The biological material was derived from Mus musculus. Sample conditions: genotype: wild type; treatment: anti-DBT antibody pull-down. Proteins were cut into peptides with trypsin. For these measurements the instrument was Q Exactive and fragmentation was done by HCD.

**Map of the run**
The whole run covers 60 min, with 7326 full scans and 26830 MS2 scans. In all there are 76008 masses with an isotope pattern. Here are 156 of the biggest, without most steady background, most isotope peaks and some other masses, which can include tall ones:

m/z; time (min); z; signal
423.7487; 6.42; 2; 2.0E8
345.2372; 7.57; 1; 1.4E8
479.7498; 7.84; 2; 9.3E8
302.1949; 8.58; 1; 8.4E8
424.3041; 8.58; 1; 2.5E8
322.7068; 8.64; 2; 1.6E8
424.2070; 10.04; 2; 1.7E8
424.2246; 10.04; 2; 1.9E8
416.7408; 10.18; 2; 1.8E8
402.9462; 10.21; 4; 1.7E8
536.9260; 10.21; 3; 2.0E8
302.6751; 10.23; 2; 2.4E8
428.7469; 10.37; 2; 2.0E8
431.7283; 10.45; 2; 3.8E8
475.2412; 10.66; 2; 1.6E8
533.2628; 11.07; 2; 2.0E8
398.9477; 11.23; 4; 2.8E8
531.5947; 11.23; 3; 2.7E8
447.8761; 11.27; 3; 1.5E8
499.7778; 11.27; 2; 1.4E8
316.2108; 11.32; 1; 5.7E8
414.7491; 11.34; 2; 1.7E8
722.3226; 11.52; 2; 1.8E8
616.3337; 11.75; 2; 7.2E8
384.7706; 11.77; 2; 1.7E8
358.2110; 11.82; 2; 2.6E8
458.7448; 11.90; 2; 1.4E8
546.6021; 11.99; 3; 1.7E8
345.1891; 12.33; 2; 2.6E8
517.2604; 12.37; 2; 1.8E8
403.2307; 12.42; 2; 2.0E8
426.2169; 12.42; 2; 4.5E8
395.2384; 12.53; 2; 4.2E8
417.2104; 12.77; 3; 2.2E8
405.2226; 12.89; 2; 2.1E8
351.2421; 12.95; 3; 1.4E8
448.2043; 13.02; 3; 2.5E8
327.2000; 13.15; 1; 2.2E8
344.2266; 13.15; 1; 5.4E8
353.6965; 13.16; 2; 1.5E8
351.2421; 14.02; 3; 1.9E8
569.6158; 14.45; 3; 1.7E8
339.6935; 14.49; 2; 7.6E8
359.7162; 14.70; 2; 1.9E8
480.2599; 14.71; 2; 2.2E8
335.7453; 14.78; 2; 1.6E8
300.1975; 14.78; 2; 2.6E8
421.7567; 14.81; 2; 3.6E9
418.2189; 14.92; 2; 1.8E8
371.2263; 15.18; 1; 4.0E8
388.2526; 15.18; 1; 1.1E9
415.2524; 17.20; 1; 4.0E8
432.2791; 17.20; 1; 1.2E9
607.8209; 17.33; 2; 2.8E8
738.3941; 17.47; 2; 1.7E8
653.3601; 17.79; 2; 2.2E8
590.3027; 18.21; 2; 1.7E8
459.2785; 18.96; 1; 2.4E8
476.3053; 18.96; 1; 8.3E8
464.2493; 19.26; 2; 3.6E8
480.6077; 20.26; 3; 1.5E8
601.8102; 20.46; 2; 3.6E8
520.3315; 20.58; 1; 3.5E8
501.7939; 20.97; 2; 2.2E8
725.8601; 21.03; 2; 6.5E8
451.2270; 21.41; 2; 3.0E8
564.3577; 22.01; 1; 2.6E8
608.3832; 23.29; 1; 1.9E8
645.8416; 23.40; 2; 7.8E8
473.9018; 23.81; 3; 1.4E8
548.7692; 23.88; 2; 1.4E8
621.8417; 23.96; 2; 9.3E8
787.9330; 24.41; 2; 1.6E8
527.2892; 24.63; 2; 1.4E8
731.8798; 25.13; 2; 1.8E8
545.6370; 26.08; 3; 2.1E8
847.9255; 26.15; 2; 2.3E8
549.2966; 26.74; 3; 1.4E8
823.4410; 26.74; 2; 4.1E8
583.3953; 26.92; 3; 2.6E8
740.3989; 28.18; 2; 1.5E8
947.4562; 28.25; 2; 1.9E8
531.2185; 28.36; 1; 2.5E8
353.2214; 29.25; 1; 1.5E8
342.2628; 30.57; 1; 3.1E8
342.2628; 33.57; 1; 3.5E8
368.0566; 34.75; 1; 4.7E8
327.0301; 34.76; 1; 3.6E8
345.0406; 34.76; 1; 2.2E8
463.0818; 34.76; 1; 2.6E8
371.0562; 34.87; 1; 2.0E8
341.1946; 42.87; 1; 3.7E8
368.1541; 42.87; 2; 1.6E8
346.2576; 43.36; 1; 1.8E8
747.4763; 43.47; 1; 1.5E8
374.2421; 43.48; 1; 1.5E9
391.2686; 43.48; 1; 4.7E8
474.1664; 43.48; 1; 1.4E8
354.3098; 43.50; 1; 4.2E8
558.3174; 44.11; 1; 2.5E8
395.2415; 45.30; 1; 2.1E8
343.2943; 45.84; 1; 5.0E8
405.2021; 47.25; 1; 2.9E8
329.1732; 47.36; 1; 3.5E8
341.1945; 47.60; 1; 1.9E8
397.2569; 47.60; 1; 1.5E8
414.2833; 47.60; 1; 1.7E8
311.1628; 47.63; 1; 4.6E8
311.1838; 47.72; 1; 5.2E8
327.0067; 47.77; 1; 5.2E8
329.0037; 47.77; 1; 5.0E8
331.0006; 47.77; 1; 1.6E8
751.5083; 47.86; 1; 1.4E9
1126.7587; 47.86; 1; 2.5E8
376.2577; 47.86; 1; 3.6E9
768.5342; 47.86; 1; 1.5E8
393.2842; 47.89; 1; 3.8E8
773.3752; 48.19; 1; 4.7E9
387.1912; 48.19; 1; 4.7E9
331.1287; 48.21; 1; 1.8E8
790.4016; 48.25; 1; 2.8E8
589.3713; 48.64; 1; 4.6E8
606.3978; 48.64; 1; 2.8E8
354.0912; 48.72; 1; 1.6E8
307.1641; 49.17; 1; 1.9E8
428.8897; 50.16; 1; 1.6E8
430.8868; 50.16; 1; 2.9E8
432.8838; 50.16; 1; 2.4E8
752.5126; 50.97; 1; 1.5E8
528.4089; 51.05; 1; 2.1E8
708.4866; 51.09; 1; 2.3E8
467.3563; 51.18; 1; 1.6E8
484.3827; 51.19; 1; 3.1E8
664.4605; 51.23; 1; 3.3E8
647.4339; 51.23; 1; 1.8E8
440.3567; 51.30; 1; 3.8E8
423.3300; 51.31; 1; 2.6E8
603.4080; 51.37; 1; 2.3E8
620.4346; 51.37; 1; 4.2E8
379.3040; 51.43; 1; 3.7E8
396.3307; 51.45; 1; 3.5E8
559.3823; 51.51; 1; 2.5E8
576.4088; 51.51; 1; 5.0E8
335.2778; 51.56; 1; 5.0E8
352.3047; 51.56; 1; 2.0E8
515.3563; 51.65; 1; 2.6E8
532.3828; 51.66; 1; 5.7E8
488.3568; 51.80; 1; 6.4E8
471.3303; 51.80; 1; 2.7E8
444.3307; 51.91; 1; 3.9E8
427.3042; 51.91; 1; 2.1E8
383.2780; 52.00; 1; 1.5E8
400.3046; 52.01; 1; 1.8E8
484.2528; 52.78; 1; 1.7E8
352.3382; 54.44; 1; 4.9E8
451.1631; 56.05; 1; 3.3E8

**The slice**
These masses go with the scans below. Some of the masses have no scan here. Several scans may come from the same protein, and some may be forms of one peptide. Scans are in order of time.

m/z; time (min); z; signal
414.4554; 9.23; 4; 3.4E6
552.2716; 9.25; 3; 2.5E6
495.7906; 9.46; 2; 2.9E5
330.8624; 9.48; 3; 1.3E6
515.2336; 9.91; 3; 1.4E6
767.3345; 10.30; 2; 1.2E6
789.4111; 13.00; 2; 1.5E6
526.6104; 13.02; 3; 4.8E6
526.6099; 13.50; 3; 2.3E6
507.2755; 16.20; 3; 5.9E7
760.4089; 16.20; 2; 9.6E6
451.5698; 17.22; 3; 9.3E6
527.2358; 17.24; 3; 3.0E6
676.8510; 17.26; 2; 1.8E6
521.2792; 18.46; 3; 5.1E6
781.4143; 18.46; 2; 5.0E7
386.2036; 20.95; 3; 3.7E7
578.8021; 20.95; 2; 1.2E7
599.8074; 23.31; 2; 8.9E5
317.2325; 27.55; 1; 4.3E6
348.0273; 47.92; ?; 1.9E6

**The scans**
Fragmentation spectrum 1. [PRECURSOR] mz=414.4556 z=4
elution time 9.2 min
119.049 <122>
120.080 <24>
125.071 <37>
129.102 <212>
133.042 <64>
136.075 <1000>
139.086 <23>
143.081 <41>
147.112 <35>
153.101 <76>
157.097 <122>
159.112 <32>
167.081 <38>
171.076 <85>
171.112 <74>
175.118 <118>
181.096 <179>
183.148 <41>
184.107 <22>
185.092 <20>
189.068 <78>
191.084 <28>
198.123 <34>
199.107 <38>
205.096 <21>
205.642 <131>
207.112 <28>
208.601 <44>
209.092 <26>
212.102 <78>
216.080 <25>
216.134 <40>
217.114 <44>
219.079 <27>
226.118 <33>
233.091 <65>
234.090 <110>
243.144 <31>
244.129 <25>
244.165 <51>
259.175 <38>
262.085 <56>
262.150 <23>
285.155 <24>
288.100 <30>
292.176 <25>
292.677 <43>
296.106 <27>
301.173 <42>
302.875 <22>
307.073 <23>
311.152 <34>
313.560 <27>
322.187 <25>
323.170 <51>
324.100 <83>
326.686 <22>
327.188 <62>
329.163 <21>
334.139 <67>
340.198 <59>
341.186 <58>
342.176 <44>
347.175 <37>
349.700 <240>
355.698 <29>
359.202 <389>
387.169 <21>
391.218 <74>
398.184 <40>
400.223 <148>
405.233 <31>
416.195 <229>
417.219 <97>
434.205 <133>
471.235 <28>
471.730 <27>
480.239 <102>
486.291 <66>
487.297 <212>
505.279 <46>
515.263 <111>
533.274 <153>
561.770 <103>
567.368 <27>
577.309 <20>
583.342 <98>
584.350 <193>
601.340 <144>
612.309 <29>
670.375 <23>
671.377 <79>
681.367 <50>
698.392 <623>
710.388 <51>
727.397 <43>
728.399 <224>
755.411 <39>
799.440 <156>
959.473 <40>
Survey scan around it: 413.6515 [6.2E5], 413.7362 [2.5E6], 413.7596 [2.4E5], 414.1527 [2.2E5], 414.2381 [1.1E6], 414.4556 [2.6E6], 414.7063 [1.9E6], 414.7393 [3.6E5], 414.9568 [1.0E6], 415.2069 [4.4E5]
Candidate: KSMSVYC(+57.02)TPNKPSR
Estimated confidence: 0.99
Could also be: none in contention
From: Sarcoplasmic/endoplasmic reticulum calcium ATPase 2 (Atp2a2, O55143)
Explained peaks: 133.042 is imm C(cam) | 136.075 is imm Y | 167.081 is internal PS-H2O | 175.118 is y1 | 184.107 is internal PN-CO | 185.092 is internal PS | 191.084 is internal SM-CO | 198.123 is b2-H2O | 199.107 is b2-NH3 | 208.601 is b4-H2O(2+) | 209.092 is b4-NH3(2+) | 212.102 is internal PN | 216.134 is b2 | 219.079 is internal SM | 234.090 is internal C(+57.02)T-CO | 243.144 is internal NK | 262.085 is internal C(+57.02)T | 262.150 is y2 | 296.106 is internal YC(+57.02)-CO | 301.173 is y5(2+) | 324.100 is internal YC(+57.02) | 329.163 is b3-H2O | 340.198 is internal PNK | 342.176 is y3-NH3 | 347.175 is b3 | 349.700 is y6(2+) | 359.202 is y3 | 391.218 is y7-H2O(2+) | 400.223 is y7(2+) | 416.195 is b4-H2O | 434.205 is b4 | 471.235 is y8-H2O(2+) | 471.730 is y8-NH3(2+) | 480.239 is y8(2+) | 487.297 is y4 | 505.279 is a5 | 515.263 is b5-H2O | 533.274 is b5 | 561.770 is y9(2+) | 601.340 is y5 | 681.367 is y6-NH3 | 698.392 is y6 | 799.440 is y7 | 959.473 is y8
Apparently also in the isolation window: VGSPPLEK, 2+, precursor 413.74. Ions: 147.112 is y1 | 157.097 is b2 | 244.129 is b3 | 486.291 is y4 | 583.342 is y5 | 670.375 is y6 | 727.397 is y7

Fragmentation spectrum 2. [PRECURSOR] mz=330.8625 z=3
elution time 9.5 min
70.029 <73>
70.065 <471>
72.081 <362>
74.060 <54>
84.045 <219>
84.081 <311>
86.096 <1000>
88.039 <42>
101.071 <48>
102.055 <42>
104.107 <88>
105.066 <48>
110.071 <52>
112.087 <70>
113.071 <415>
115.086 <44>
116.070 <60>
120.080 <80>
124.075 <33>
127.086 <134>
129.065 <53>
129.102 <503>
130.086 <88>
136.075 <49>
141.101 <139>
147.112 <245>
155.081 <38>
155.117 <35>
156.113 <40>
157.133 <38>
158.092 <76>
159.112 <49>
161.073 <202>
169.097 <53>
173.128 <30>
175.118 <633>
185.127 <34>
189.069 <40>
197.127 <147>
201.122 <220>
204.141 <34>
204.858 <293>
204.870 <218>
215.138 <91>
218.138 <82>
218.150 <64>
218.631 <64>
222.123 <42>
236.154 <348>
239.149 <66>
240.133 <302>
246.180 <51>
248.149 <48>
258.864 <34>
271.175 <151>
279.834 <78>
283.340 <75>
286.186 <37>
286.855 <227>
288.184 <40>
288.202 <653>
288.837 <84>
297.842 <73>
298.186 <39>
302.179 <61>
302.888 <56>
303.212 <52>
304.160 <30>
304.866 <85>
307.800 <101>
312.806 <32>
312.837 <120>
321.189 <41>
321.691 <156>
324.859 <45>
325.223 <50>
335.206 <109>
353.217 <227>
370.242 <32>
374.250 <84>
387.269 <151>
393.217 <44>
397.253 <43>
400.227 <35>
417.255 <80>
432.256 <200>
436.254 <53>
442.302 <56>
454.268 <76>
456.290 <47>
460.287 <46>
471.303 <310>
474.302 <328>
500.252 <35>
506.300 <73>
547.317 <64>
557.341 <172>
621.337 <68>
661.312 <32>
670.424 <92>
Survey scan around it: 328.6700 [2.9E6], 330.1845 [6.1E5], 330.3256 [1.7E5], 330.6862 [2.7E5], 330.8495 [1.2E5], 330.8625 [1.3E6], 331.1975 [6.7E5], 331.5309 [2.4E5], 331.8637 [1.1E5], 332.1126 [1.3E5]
Candidate: QKIM(+15.99)SVIR
Estimated confidence: 0.99
Could also be: none in contention
From: Sarcoplasmic/endoplasmic reticulum calcium ATPase 2 (Atp2a2, O55143)
Explained peaks: 72.081 is imm V | 84.045 is imm Q-NH3 | 84.081 is imm K-NH3 | 86.096 is imm L/I | 101.071 is a1 | 112.087 is imm R-NH3 | 120.080 is b2-H2O(2+) | 158.092 is y1-NH3 | 175.118 is y1 | 239.149 is b2-H2O | 240.133 is b2-NH3 | 271.175 is y2-NH3 | 288.202 is y2 | 324.859 is parent-H2O(3+) | 353.217 is b3-NH3 | 370.242 is b3 | 387.269 is y3 | 456.290 is y4-H2O | 474.302 is y4 | 500.252 is b4-NH3 | 557.341 is y5-CH4SO | 621.337 is y5 | 670.424 is y6-CH4SO

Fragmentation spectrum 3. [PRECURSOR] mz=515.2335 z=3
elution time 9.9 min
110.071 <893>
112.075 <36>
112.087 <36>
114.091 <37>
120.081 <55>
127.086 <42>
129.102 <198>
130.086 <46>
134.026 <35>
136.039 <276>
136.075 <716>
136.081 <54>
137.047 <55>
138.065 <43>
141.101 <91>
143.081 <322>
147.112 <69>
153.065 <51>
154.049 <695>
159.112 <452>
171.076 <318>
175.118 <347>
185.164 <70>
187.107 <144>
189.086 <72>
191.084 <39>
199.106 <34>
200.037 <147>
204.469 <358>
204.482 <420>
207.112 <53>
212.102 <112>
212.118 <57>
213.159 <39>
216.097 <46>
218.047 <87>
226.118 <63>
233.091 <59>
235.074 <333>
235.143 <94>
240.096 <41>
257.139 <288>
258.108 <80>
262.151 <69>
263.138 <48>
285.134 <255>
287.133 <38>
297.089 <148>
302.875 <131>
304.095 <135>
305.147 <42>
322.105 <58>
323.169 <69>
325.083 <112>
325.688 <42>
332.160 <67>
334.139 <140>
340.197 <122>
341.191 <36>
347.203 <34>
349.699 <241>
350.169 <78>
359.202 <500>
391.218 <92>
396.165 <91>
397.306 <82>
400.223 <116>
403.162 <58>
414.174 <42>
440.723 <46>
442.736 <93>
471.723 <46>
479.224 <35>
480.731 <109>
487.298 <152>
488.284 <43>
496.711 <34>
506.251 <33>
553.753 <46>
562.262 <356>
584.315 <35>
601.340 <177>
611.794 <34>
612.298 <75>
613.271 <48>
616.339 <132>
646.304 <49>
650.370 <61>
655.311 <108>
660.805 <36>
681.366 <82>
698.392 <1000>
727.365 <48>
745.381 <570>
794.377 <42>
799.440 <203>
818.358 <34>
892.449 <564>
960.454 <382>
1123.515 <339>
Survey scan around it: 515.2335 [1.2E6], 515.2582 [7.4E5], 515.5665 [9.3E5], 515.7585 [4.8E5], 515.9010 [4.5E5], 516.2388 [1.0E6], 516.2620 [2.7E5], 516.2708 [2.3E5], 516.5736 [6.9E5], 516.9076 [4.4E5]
Candidate: unassigned

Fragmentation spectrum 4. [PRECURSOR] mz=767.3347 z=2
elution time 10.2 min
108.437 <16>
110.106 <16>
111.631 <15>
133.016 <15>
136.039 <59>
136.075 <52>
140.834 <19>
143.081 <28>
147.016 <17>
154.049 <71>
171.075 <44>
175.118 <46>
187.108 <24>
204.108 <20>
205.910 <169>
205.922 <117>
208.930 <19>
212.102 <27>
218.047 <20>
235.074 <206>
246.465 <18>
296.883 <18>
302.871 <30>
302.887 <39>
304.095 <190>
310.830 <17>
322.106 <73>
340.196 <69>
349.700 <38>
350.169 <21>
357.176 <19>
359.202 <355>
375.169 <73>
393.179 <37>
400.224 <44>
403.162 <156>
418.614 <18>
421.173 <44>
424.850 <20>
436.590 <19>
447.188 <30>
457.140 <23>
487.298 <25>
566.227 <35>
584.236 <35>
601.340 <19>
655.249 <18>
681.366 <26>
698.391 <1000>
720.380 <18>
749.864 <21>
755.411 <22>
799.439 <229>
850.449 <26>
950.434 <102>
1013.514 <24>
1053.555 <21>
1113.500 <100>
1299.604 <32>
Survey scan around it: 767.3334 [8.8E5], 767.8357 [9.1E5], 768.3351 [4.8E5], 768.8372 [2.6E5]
Relative to scan 1, the neutral mass is about 121.14 Da lighter. The peaks in common include that scan's y1, y3, y4, y5, y6, y6(2+), y7 and y7(2+).
Candidate: SM(+15.99)SVYC(+47.98)TPNKPSR
Estimated confidence: 0.90
Could also be: none in contention
From: Sarcoplasmic/endoplasmic reticulum calcium ATPase 2 (Atp2a2, O55143)
Explained peaks: 136.075 is imm Y | 171.075 is b2-CH4SO | 175.118 is y1 | 187.108 is internal SV | 212.102 is internal PN | 235.074 is b2 | 304.095 is b3-H2O | 322.106 is b3 | 340.196 is internal PNK | 349.700 is y6(2+) | 350.169 is internal SVY | 357.176 is b4-CH4SO | 359.202 is y3 | 393.179 is a4 | 400.224 is y7(2+) | 403.162 is b4-H2O | 421.173 is b4 | 487.298 is y4 | 566.227 is b5-H2O | 584.236 is b5 | 601.340 is y5 | 681.366 is y6-NH3 | 698.391 is y6 | 799.439 is y7 | 950.434 is y8 | 1113.500 is y9 | 1299.604 is y11

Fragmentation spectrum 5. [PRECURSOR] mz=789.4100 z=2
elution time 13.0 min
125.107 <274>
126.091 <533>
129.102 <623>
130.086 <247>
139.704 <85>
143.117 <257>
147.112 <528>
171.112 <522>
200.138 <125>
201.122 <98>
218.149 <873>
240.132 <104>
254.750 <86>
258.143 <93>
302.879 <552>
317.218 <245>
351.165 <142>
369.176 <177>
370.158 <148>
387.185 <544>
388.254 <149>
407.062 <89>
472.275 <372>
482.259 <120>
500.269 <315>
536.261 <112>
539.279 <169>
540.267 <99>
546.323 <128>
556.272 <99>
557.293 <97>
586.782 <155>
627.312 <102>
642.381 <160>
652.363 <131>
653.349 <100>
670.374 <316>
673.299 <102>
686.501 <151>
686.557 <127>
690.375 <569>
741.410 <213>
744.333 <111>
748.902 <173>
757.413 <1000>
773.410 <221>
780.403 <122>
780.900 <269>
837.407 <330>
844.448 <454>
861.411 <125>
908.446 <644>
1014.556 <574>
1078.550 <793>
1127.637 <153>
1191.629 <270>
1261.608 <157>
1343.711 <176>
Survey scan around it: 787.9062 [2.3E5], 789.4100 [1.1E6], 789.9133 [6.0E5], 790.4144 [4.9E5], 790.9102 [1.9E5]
Candidate: (+42.01)-KSEIGIAM(+15.99)GSGTAVAK
Estimated confidence: 0.99
Could also be: none in contention
From: Sarcoplasmic/endoplasmic reticulum calcium ATPase 2 (Atp2a2, O55143)
Explained peaks: 129.102 is y1-H2O | 130.086 is y1-NH3 | 143.117 is a1 | 147.112 is y1 | 171.112 is b1 | 200.138 is y2-H2O | 201.122 is y2-NH3 | 218.149 is y2 | 240.132 is b2-H2O | 258.143 is b2 | 317.218 is y3 | 369.176 is b3-H2O | 370.158 is b3-NH3 | 387.185 is b3 | 388.254 is y4 | 472.275 is y5-NH3 | 482.259 is b4-H2O | 500.269 is b4 | 536.261 is b11-H2O(2+) | 539.279 is b5-H2O | 540.267 is b5-NH3 | 546.323 is y6 | 557.293 is b5 | 586.782 is b12-H2O(2+) | 642.381 is a6 | 652.363 is b6-H2O | 653.349 is b6-NH3 | 670.374 is b6 | 690.375 is y8 | 741.410 is b7 | 757.413 is parent-CH4SO(2+) | 773.410 is y9-CH4SO | 780.403 is parent-H2O(2+) | 780.900 is parent-NH3(2+) | 837.407 is y9 | 844.448 is y10-CH4SO | 908.446 is y10 | 1014.556 is y12-CH4SO | 1078.550 is y12 | 1127.637 is y13-CH4SO | 1191.629 is y13 | 1261.608 is b13 | 1343.711 is y15-CH4SO

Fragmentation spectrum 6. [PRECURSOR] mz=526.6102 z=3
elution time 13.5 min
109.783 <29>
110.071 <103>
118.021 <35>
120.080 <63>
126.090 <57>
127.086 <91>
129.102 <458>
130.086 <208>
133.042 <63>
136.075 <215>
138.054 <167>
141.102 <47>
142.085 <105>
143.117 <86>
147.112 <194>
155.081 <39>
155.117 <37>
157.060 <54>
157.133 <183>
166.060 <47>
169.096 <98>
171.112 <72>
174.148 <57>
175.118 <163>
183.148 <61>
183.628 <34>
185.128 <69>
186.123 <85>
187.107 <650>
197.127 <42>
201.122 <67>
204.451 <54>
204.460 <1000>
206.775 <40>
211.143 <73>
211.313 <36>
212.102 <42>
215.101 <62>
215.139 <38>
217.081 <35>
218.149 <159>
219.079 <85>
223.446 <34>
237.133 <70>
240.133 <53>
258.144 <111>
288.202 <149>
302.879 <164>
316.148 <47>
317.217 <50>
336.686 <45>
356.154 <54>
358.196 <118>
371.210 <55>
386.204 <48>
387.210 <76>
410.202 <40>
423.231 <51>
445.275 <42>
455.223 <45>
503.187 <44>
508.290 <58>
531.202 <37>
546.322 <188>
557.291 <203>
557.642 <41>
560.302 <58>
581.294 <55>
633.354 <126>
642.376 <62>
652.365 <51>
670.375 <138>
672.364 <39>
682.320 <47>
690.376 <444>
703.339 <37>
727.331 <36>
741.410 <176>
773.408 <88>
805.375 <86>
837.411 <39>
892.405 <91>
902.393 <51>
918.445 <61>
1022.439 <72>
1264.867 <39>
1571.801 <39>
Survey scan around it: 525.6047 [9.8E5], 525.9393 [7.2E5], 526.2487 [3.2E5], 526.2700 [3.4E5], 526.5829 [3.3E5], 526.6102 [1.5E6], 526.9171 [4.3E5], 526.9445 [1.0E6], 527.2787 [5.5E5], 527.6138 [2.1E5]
Same neutral mass as scan 5, at another charge and at about the same time. Shared peaks include scan 5's b6, b7, y1, y2, y3, y6, y8 and y9.
Candidate: (+42.01)-KSEIGIAM(+15.99)GSGTAVAK
Estimated confidence: 0.80
Could also be: K(+42.01)SEIGIAM(+15.99)GSGTAVAK, probability 0.20
Same sequence; the site is what is uncertain.
From: Sarcoplasmic/endoplasmic reticulum calcium ATPase 2 (Atp2a2, O55143)
Explained peaks under the best match: 129.102 is y1-H2O | 130.086 is y1-NH3 | 143.117 is a1 | 147.112 is y1 | 171.112 is b1 | 201.122 is y2-NH3 | 218.149 is y2 | 240.133 is b2-H2O | 258.144 is b2 | 317.217 is y3 | 336.686 is y8-H2O(2+) | 371.210 is b7(2+) | 410.202 is y9-H2O(2+) | 546.322 is y6 | 557.291 is b5 | 633.354 is y7 | 642.376 is a6 | 652.365 is b6-H2O | 670.375 is b6 | 672.364 is y8-H2O | 690.376 is y8 | 741.410 is b7 | 773.408 is y9-CH4SO | 837.411 is y9

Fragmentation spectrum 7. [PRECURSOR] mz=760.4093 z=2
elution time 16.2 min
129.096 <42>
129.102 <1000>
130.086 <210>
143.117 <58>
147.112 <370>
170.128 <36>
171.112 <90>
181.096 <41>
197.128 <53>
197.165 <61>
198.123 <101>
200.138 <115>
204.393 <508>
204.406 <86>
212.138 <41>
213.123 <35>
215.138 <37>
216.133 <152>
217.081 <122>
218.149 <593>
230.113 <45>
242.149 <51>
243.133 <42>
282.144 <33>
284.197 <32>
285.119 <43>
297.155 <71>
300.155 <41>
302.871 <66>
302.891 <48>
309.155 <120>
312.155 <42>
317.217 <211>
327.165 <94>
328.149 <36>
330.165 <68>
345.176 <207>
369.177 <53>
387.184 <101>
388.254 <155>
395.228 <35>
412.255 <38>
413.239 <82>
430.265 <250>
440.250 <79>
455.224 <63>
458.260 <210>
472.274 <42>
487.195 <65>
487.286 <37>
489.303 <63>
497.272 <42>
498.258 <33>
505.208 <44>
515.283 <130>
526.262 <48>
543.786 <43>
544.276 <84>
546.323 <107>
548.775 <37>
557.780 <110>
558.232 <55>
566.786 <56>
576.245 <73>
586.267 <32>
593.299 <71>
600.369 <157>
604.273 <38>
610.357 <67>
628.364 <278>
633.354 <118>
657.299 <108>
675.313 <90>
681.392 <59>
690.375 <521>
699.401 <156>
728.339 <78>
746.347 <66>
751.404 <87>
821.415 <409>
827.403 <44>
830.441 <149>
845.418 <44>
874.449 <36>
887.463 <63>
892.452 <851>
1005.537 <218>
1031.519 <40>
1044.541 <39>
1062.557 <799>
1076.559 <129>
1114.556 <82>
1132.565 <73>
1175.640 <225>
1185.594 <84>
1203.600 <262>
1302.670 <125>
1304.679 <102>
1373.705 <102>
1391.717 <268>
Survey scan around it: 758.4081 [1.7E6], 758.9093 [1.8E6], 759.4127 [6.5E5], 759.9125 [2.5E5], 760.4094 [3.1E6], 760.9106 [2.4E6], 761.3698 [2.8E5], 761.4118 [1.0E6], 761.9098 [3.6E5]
Relative to scan 5, this peptide measures about 58.00 Da lighter. Recurring here: that scan's y1, y2, y3, y4, y6 and y8. Moved by the same mass: that scan's b13 to 1203.600.
Candidate: KSEIGIAMGSGTAVAK
Estimated confidence: 0.99
Could also be: none in contention
From: Sarcoplasmic/endoplasmic reticulum calcium ATPase 2 (Atp2a2, O55143)
Explained peaks: 129.102 is y1-H2O | 130.086 is y1-NH3 | 143.117 is internal IG-CO | 147.112 is y1 | 171.112 is internal IG | 198.123 is b2-H2O | 200.138 is y2-H2O | 215.138 is internal EI-CO | 216.133 is b2 | 217.081 is internal SE | 218.149 is y2 | 230.113 is internal GTA | 242.149 is internal GIA | 243.133 is internal EI | 282.144 is internal EIG-H2O | 284.197 is internal IGI | 300.155 is internal EIG | 312.155 is internal SEI-H2O | 317.217 is y3 | 327.165 is b3-H2O | 328.149 is b3-NH3 | 330.165 is internal SEI | 345.176 is b3 | 387.184 is internal SEIG | 388.254 is y4 | 413.239 is internal EIGI | 430.265 is a4 | 440.250 is b4-H2O | 458.260 is b4 | 472.274 is y5-NH3 | 487.286 is a5 | 489.303 is y5 | 497.272 is b5-H2O | 498.258 is b5-NH3 | 515.283 is b5 | 546.323 is y6 | 557.780 is b12-H2O(2+) | 566.786 is b12(2+) | 593.299 is b13-H2O(2+) | 600.369 is a6 | 610.357 is b6-H2O | 628.364 is b6 | 633.354 is y7 | 681.392 is b7-H2O | 690.375 is y8 | 699.401 is b7 | 751.404 is parent-H2O(2+) | 821.415 is y9 | 830.441 is b8 | 874.449 is y10-H2O | 887.463 is b9 | 892.452 is y10 | 1005.537 is y11 | 1031.519 is b11 | 1044.541 is y12-H2O | 1062.557 is y12 | 1114.556 is b12-H2O | 1132.565 is b12 | 1175.640 is y13 | 1185.594 is b13-H2O | 1203.600 is b13 | 1302.670 is b14 | 1304.679 is y14 | 1373.705 is b15 | 1391.717 is y15

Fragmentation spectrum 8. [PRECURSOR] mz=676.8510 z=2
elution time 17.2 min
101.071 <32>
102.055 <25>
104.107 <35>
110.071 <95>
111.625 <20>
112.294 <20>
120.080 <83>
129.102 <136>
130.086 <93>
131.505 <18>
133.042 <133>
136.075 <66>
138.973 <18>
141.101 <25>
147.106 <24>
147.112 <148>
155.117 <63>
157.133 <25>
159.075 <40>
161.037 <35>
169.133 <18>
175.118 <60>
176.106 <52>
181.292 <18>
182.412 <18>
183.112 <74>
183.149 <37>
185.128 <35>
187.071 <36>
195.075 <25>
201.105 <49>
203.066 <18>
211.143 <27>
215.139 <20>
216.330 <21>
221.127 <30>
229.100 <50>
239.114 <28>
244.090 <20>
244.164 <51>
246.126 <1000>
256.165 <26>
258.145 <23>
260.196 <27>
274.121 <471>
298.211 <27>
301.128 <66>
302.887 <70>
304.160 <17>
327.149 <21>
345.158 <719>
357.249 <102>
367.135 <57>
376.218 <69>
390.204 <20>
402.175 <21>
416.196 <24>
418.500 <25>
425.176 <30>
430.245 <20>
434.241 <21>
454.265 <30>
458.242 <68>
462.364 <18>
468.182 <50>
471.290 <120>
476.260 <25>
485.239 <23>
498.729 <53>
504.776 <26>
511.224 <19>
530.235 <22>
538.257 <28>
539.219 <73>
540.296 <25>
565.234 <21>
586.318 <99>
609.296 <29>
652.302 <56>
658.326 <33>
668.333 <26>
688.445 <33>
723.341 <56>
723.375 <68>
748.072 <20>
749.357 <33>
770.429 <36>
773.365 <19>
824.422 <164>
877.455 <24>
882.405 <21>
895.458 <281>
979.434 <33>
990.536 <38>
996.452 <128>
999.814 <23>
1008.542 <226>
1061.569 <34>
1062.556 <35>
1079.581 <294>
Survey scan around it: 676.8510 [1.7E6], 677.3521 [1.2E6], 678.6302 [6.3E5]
Candidate: C(+57.02)LALATHDNPLK
Estimated confidence: 0.99
Could also be: none in contention
From: Sarcoplasmic/endoplasmic reticulum calcium ATPase 2 (Atp2a2, O55143)
Explained peaks: 110.071 is imm H | 129.102 is y1-H2O | 130.086 is y1-NH3 | 133.042 is a1 | 147.112 is y1 | 157.133 is internal LA-CO | 183.149 is internal PL-CO | 185.128 is internal LA | 211.143 is internal PL | 239.114 is internal TH | 246.126 is a2 | 256.165 is internal ALA | 260.196 is y2 | 274.121 is b2 | 298.211 is internal LAL | 327.149 is b3-H2O | 345.158 is b3 | 357.249 is y3 | 367.135 is internal HDN | 425.176 is internal ATHD | 430.245 is a4 | 454.265 is y4-NH3 | 458.242 is b4 | 468.182 is internal THDN | 471.290 is y4 | 498.729 is b9(2+) | 504.776 is y9(2+) | 540.296 is y10(2+) | 586.318 is y5 | 668.333 is parent-NH3(2+) | 723.375 is y6 | 824.422 is y7 | 877.455 is y8-H2O | 882.405 is b8 | 895.458 is y8 | 979.434 is b9-NH3 | 990.536 is y9-H2O | 996.452 is b9 | 1008.542 is y9 | 1061.569 is y10-H2O | 1062.556 is y10-NH3 | 1079.581 is y10

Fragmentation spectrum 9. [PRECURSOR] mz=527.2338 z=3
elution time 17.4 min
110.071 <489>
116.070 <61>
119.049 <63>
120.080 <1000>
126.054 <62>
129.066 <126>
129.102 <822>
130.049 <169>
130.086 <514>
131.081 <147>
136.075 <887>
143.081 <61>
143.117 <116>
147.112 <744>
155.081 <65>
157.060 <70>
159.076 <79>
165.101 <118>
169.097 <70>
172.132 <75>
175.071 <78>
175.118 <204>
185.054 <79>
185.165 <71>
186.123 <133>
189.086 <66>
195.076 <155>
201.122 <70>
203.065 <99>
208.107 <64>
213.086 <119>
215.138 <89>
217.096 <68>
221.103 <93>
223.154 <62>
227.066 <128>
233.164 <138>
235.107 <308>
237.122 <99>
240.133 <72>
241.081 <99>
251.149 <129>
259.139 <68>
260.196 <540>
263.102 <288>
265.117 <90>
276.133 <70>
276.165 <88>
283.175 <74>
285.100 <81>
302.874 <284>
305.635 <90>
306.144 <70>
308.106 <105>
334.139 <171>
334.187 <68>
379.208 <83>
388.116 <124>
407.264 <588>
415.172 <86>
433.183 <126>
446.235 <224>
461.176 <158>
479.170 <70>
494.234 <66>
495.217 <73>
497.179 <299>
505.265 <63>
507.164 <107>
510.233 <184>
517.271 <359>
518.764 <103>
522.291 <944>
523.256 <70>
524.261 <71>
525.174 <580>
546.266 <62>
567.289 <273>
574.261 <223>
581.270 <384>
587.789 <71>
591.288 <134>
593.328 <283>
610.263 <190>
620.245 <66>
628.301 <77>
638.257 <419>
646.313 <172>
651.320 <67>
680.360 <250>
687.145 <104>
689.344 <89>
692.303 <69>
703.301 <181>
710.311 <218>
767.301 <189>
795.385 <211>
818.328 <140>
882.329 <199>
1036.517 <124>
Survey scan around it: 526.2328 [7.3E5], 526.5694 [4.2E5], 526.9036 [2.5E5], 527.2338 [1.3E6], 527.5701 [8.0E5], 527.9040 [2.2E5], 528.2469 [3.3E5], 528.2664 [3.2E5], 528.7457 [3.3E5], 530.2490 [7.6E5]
Candidate: EEM(+15.99)HLEDSAN(+0.98)FIK
Estimated confidence: 0.99
Could also be: none in contention
From: Sarcoplasmic/endoplasmic reticulum calcium ATPase 2 (Atp2a2, O55143)
Explained peaks: 110.071 is imm H | 120.080 is imm F | 129.102 is y1-H2O | 130.086 is y1-NH3 | 147.112 is y1 | 241.081 is b2-H2O | 260.196 is y2 | 334.139 is internal AN(+0.98)F | 388.116 is b3-H2O | 407.264 is y3 | 495.217 is internal HLED | 505.265 is y4-NH3 | 522.291 is y4 | 525.174 is b4-H2O | 587.789 is y10(2+) | 593.328 is y5 | 638.257 is b5-H2O | 680.360 is y6 | 767.301 is b6-H2O | 795.385 is y7 | 882.329 is b7-H2O

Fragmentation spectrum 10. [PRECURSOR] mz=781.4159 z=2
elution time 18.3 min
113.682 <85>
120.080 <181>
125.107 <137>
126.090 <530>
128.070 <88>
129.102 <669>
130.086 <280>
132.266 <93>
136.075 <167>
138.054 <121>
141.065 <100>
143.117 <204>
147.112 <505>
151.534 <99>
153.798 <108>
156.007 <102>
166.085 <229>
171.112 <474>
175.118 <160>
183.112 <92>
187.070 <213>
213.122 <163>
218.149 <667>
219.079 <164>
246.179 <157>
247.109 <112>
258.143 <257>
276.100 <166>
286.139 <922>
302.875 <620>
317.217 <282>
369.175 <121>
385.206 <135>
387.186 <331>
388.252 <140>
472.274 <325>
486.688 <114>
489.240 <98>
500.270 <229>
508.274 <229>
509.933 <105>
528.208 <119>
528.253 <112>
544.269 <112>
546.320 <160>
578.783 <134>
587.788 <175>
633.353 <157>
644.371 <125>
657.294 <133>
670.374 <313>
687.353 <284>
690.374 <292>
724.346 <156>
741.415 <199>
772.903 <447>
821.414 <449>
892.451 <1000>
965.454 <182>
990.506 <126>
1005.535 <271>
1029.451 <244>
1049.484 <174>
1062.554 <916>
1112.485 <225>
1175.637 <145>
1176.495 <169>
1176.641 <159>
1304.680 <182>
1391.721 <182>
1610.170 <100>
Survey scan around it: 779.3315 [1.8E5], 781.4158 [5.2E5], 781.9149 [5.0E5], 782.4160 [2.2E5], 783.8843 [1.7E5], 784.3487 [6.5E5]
Compared with scan 5, the neutral mass is about 15.99 Da lighter. Shared peaks include scan 5's b6, b7, y1, y2, y3, y4, y6 and y8. Shifted by that mass: that scan's y9 to 821.414, y10 to 892.451, y12 to 1062.554, y13 to 1175.637.
Candidate: (+42.01)-KSEIGIAMGSGTAVAK
Estimated confidence: 0.65
Could also be: K(+42.01)SEIGIAMGSGTAVAK, probability 0.30
Same sequence; the site is what is uncertain.
From: Sarcoplasmic/endoplasmic reticulum calcium ATPase 2 (Atp2a2, O55143)
Explained peaks under the best match: 129.102 is y1-H2O | 130.086 is y1-NH3 | 143.117 is a1 | 147.112 is y1 | 171.112 is b1 | 218.149 is y2 | 258.143 is b2 | 276.100 is internal MGS | 317.217 is y3 | 369.175 is b3-H2O | 387.186 is b3 | 388.252 is y4 | 472.274 is y5-NH3 | 500.270 is b4 | 546.320 is y6 | 578.783 is b12-H2O(2+) | 587.788 is b12(2+) | 633.353 is y7 | 670.374 is b6 | 687.353 is y15-H2O(2+) | 690.374 is y8 | 741.415 is b7 | 772.903 is parent-NH3(2+) | 821.414 is y9 | 892.451 is y10 | 1005.535 is y11 | 1062.554 is y12 | 1175.637 is y13 | 1176.641 is y13 isotope | 1304.680 is y14 | 1391.721 is y15

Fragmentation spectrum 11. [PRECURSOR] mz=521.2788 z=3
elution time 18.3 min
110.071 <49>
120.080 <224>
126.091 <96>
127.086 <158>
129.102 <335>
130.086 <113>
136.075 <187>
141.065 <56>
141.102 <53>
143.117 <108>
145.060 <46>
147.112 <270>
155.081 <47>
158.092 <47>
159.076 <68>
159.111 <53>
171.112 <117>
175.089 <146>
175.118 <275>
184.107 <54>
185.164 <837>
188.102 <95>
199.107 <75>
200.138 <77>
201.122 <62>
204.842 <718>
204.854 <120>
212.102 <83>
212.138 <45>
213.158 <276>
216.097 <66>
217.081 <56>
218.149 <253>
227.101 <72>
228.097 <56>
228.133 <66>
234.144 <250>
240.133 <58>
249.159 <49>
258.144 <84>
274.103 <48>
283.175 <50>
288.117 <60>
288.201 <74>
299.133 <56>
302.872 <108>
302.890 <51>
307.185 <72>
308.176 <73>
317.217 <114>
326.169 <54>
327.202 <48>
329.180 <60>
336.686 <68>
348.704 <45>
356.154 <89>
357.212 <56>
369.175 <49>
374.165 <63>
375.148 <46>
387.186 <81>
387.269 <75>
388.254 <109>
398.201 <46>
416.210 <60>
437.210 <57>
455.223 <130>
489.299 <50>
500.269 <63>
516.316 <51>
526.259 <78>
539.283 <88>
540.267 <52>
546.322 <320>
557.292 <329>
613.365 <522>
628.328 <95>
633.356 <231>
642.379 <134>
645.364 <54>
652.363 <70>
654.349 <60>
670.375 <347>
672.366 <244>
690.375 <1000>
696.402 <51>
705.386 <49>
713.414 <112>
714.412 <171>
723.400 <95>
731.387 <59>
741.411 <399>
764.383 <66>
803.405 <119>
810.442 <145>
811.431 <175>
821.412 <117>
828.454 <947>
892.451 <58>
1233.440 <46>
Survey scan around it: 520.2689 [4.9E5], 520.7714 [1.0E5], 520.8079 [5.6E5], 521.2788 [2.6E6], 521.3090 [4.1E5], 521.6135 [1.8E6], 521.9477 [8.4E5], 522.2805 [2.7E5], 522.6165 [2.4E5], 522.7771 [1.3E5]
Relative to scan 5, this peptide measures about 15.99 Da lighter. The peaks in common include scan 5's b6, b7, y1, y2, y3, y4, y6 and y8. Moved by the same mass: that scan's y9 to 821.412, y10 to 892.451.
Candidate: (+42.01)-KSEIGIAMGSGTAVAK
Estimated confidence: 0.90
Could also be: K(+42.01)SEIGIAMGSGTAVAK, probability 0.10
Same sequence; the site is what is uncertain.
From: Sarcoplasmic/endoplasmic reticulum calcium ATPase 2 (Atp2a2, O55143)
Explained peaks under the best match: 129.102 is y1-H2O | 130.086 is y1-NH3 | 143.117 is a1 | 147.112 is y1 | 159.111 is y3(2+) | 171.112 is b1 | 200.138 is y2-H2O | 201.122 is y2-NH3 | 218.149 is y2 | 240.133 is b2-H2O | 258.144 is b2 | 308.176 is y7-H2O(2+) | 317.217 is y3 | 329.180 is internal GTAV | 336.686 is y8-H2O(2+) | 369.175 is b3-H2O | 387.186 is b3 | 388.254 is y4 | 489.299 is y5 | 500.269 is b4 | 539.283 is b5-H2O | 540.267 is b5-NH3 | 546.322 is y6 | 557.292 is b5 | 633.356 is y7 | 642.379 is a6 | 652.363 is b6-H2O | 670.375 is b6 | 672.366 is y8-H2O | 690.375 is y8 | 713.414 is a7 | 723.400 is b7-H2O | 741.411 is b7 | 803.405 is y9-H2O | 821.412 is y9 | 892.451 is y10

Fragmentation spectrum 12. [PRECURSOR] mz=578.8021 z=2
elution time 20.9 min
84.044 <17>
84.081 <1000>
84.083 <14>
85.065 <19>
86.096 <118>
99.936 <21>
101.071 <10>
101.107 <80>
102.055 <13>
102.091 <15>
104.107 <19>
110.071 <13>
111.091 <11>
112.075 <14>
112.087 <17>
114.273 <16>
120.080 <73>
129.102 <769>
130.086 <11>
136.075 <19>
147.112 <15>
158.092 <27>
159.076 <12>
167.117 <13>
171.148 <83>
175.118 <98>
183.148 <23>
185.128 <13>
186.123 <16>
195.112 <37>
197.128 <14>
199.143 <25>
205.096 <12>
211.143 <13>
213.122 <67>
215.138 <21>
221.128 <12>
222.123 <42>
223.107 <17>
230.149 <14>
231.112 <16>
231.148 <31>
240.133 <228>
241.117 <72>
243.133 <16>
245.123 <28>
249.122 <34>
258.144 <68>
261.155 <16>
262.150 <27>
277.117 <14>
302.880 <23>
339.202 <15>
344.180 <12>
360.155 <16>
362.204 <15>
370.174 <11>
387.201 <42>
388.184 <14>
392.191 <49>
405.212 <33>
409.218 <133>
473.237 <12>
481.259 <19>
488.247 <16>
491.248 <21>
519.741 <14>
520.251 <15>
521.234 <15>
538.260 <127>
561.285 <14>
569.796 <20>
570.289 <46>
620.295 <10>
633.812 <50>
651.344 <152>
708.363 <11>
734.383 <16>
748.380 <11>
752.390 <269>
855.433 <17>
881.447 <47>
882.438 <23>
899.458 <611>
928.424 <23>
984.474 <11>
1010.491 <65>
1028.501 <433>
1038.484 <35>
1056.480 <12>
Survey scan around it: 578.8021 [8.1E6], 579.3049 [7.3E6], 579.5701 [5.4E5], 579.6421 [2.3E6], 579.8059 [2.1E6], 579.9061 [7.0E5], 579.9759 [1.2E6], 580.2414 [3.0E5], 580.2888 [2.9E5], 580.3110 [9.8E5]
Candidate: KEFTLEFSR
Estimated confidence: 0.99
Could also be: none in contention
From: Sarcoplasmic/endoplasmic reticulum calcium ATPase 2 (Atp2a2, O55143) (or a close relative)
Explained peaks: 84.044 is imm E-H2O | 84.081 is imm K-NH3 | 86.096 is imm L/I | 101.107 is a1 | 102.055 is imm E | 112.087 is imm R-NH3 | 120.080 is imm F | 158.092 is y1-NH3 | 175.118 is y1 | 197.128 is internal TL-H2O | 215.138 is internal TL | 221.128 is internal FT-CO | 230.149 is a2 | 231.112 is internal FT-H2O | 240.133 is b2-H2O | 241.117 is b2-NH3 | 243.133 is internal LE | 245.123 is y2-NH3 | 249.122 is internal FT | 258.144 is b2 | 262.150 is y2 | 277.117 is internal EF | 344.180 is internal TLE | 362.204 is internal FTL | 387.201 is b3-H2O | 388.184 is b3-NH3 | 392.191 is y3-NH3 | 405.212 is b3 | 409.218 is y3 | 488.247 is b4-H2O | 491.248 is internal EFTL | 520.251 is y4-H2O | 521.234 is y4-NH3 | 538.260 is y4 | 569.796 is parent-H2O(2+) | 570.289 is parent-NH3(2+) | 651.344 is y5 | 734.383 is y6-H2O | 748.380 is b6 | 752.390 is y6 | 881.447 is y7-H2O | 882.438 is y7-NH3 | 899.458 is y7 | 1010.491 is y8-H2O | 1028.501 is y8

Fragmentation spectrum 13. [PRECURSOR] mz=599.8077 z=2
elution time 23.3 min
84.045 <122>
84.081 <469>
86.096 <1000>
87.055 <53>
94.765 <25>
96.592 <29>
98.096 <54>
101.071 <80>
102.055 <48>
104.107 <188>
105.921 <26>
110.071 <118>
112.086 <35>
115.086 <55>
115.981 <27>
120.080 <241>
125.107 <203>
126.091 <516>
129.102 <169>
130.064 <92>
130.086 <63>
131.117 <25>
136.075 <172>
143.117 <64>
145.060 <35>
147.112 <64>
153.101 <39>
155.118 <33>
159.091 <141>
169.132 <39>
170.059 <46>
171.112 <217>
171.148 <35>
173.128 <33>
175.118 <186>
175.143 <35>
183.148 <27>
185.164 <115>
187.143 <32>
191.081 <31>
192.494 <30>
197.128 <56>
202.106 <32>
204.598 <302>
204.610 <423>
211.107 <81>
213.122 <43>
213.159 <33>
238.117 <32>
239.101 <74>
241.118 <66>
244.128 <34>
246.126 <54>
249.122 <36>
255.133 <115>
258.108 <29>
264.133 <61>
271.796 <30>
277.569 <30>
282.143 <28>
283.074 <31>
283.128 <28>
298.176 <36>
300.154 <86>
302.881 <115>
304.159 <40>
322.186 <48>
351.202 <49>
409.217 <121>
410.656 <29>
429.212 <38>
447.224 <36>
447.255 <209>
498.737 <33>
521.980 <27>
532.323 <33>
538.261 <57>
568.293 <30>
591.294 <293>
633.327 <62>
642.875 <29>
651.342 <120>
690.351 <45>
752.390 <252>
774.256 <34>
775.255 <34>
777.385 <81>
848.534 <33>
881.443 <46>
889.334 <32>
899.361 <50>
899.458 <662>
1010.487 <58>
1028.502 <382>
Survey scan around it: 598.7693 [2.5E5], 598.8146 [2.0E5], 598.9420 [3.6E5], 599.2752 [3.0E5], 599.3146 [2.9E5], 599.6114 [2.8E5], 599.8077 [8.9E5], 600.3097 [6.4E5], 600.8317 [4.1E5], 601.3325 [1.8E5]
Against scan 12, the neutral mass is about 42.01 Da heavier. Shared peaks include that scan's y1, y3, y4, y5, y6, y7 and y8. Moved by the same mass: scan 12's b2 to 300.154, b3 to 447.224.
Candidate: (+42.01)-KEFTLEFSR
Estimated confidence: 0.70
Could also be: K(+42.01)EFTLEFSR, probability 0.30
Same sequence; the site is what is uncertain.
From: Sarcoplasmic/endoplasmic reticulum calcium ATPase 2 (Atp2a2, O55143) (or a close relative)
Explained peaks under the best match: 84.045 is imm E-H2O | 84.081 is imm K-NH3 | 86.096 is imm L/I | 102.055 is imm E | 112.086 is imm R-NH3 | 120.080 is imm F | 143.117 is a1 | 171.112 is b1 | 175.118 is y1 | 249.122 is internal FT | 282.143 is b2-H2O | 283.128 is b2-NH3 | 300.154 is b2 | 409.217 is y3 | 429.212 is b3-H2O | 447.224 is b3 | 538.261 is y4 | 591.294 is parent-NH3(2+) | 633.327 is y5-H2O | 651.342 is y5 | 752.390 is y6 | 881.443 is y7-H2O | 899.458 is y7 | 1010.487 is y8-H2O | 1028.502 is y8

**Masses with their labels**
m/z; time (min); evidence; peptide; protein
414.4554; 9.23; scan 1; KSMSVYC(+57.02)TPNKPSR; Atp2a2
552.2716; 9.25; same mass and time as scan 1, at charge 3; KSMSVYC(+57.02)TPNKPSR; Atp2a2
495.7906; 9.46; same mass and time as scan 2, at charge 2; QKIM(+15.99)SVIR; Atp2a2
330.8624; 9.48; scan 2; QKIM(+15.99)SVIR; Atp2a2
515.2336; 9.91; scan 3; unknown; -
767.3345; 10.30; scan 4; SM(+15.99)SVYC(+47.98)TPNKPSR; Atp2a2
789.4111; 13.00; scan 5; (+42.01)-KSEIGIAM(+15.99)GSGTAVAK; Atp2a2
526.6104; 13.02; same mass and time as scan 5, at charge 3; (+42.01)-KSEIGIAM(+15.99)GSGTAVAK; Atp2a2
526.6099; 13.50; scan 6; (+42.01)-KSEIGIAM(+15.99)GSGTAVAK (site uncertain); Atp2a2
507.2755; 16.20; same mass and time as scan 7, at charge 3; KSEIGIAMGSGTAVAK; Atp2a2
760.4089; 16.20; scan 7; KSEIGIAMGSGTAVAK; Atp2a2
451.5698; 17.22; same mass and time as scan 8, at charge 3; C(+57.02)LALATHDNPLK; Atp2a2
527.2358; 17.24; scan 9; EEM(+15.99)HLEDSAN(+0.98)FIK; Atp2a2
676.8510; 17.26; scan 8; C(+57.02)LALATHDNPLK; Atp2a2
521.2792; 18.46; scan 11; (+42.01)-KSEIGIAMGSGTAVAK (site uncertain); Atp2a2
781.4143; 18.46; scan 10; (+42.01)-KSEIGIAMGSGTAVAK (site uncertain); Atp2a2
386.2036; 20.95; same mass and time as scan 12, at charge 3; KEFTLEFSR; Atp2a2 (or a close relative)
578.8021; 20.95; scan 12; KEFTLEFSR; Atp2a2 (or a close relative)
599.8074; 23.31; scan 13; (+42.01)-KEFTLEFSR (site uncertain); Atp2a2 (or a close relative)
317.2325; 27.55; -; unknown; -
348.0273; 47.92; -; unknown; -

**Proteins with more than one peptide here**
- Scans 1, 2, 4, 5, 6, 7, 8, 9, 10, 11, 12 and 13: 7 peptides of Sarcoplasmic/endoplasmic reticulum calcium ATPase 2 (Atp2a2, O55143). These scans cover residues 481-489, 492-505, 542-549, 560-571, 573-585 and 712-727 of its 1044 residues. 1 of the peptides could also come from a close relative.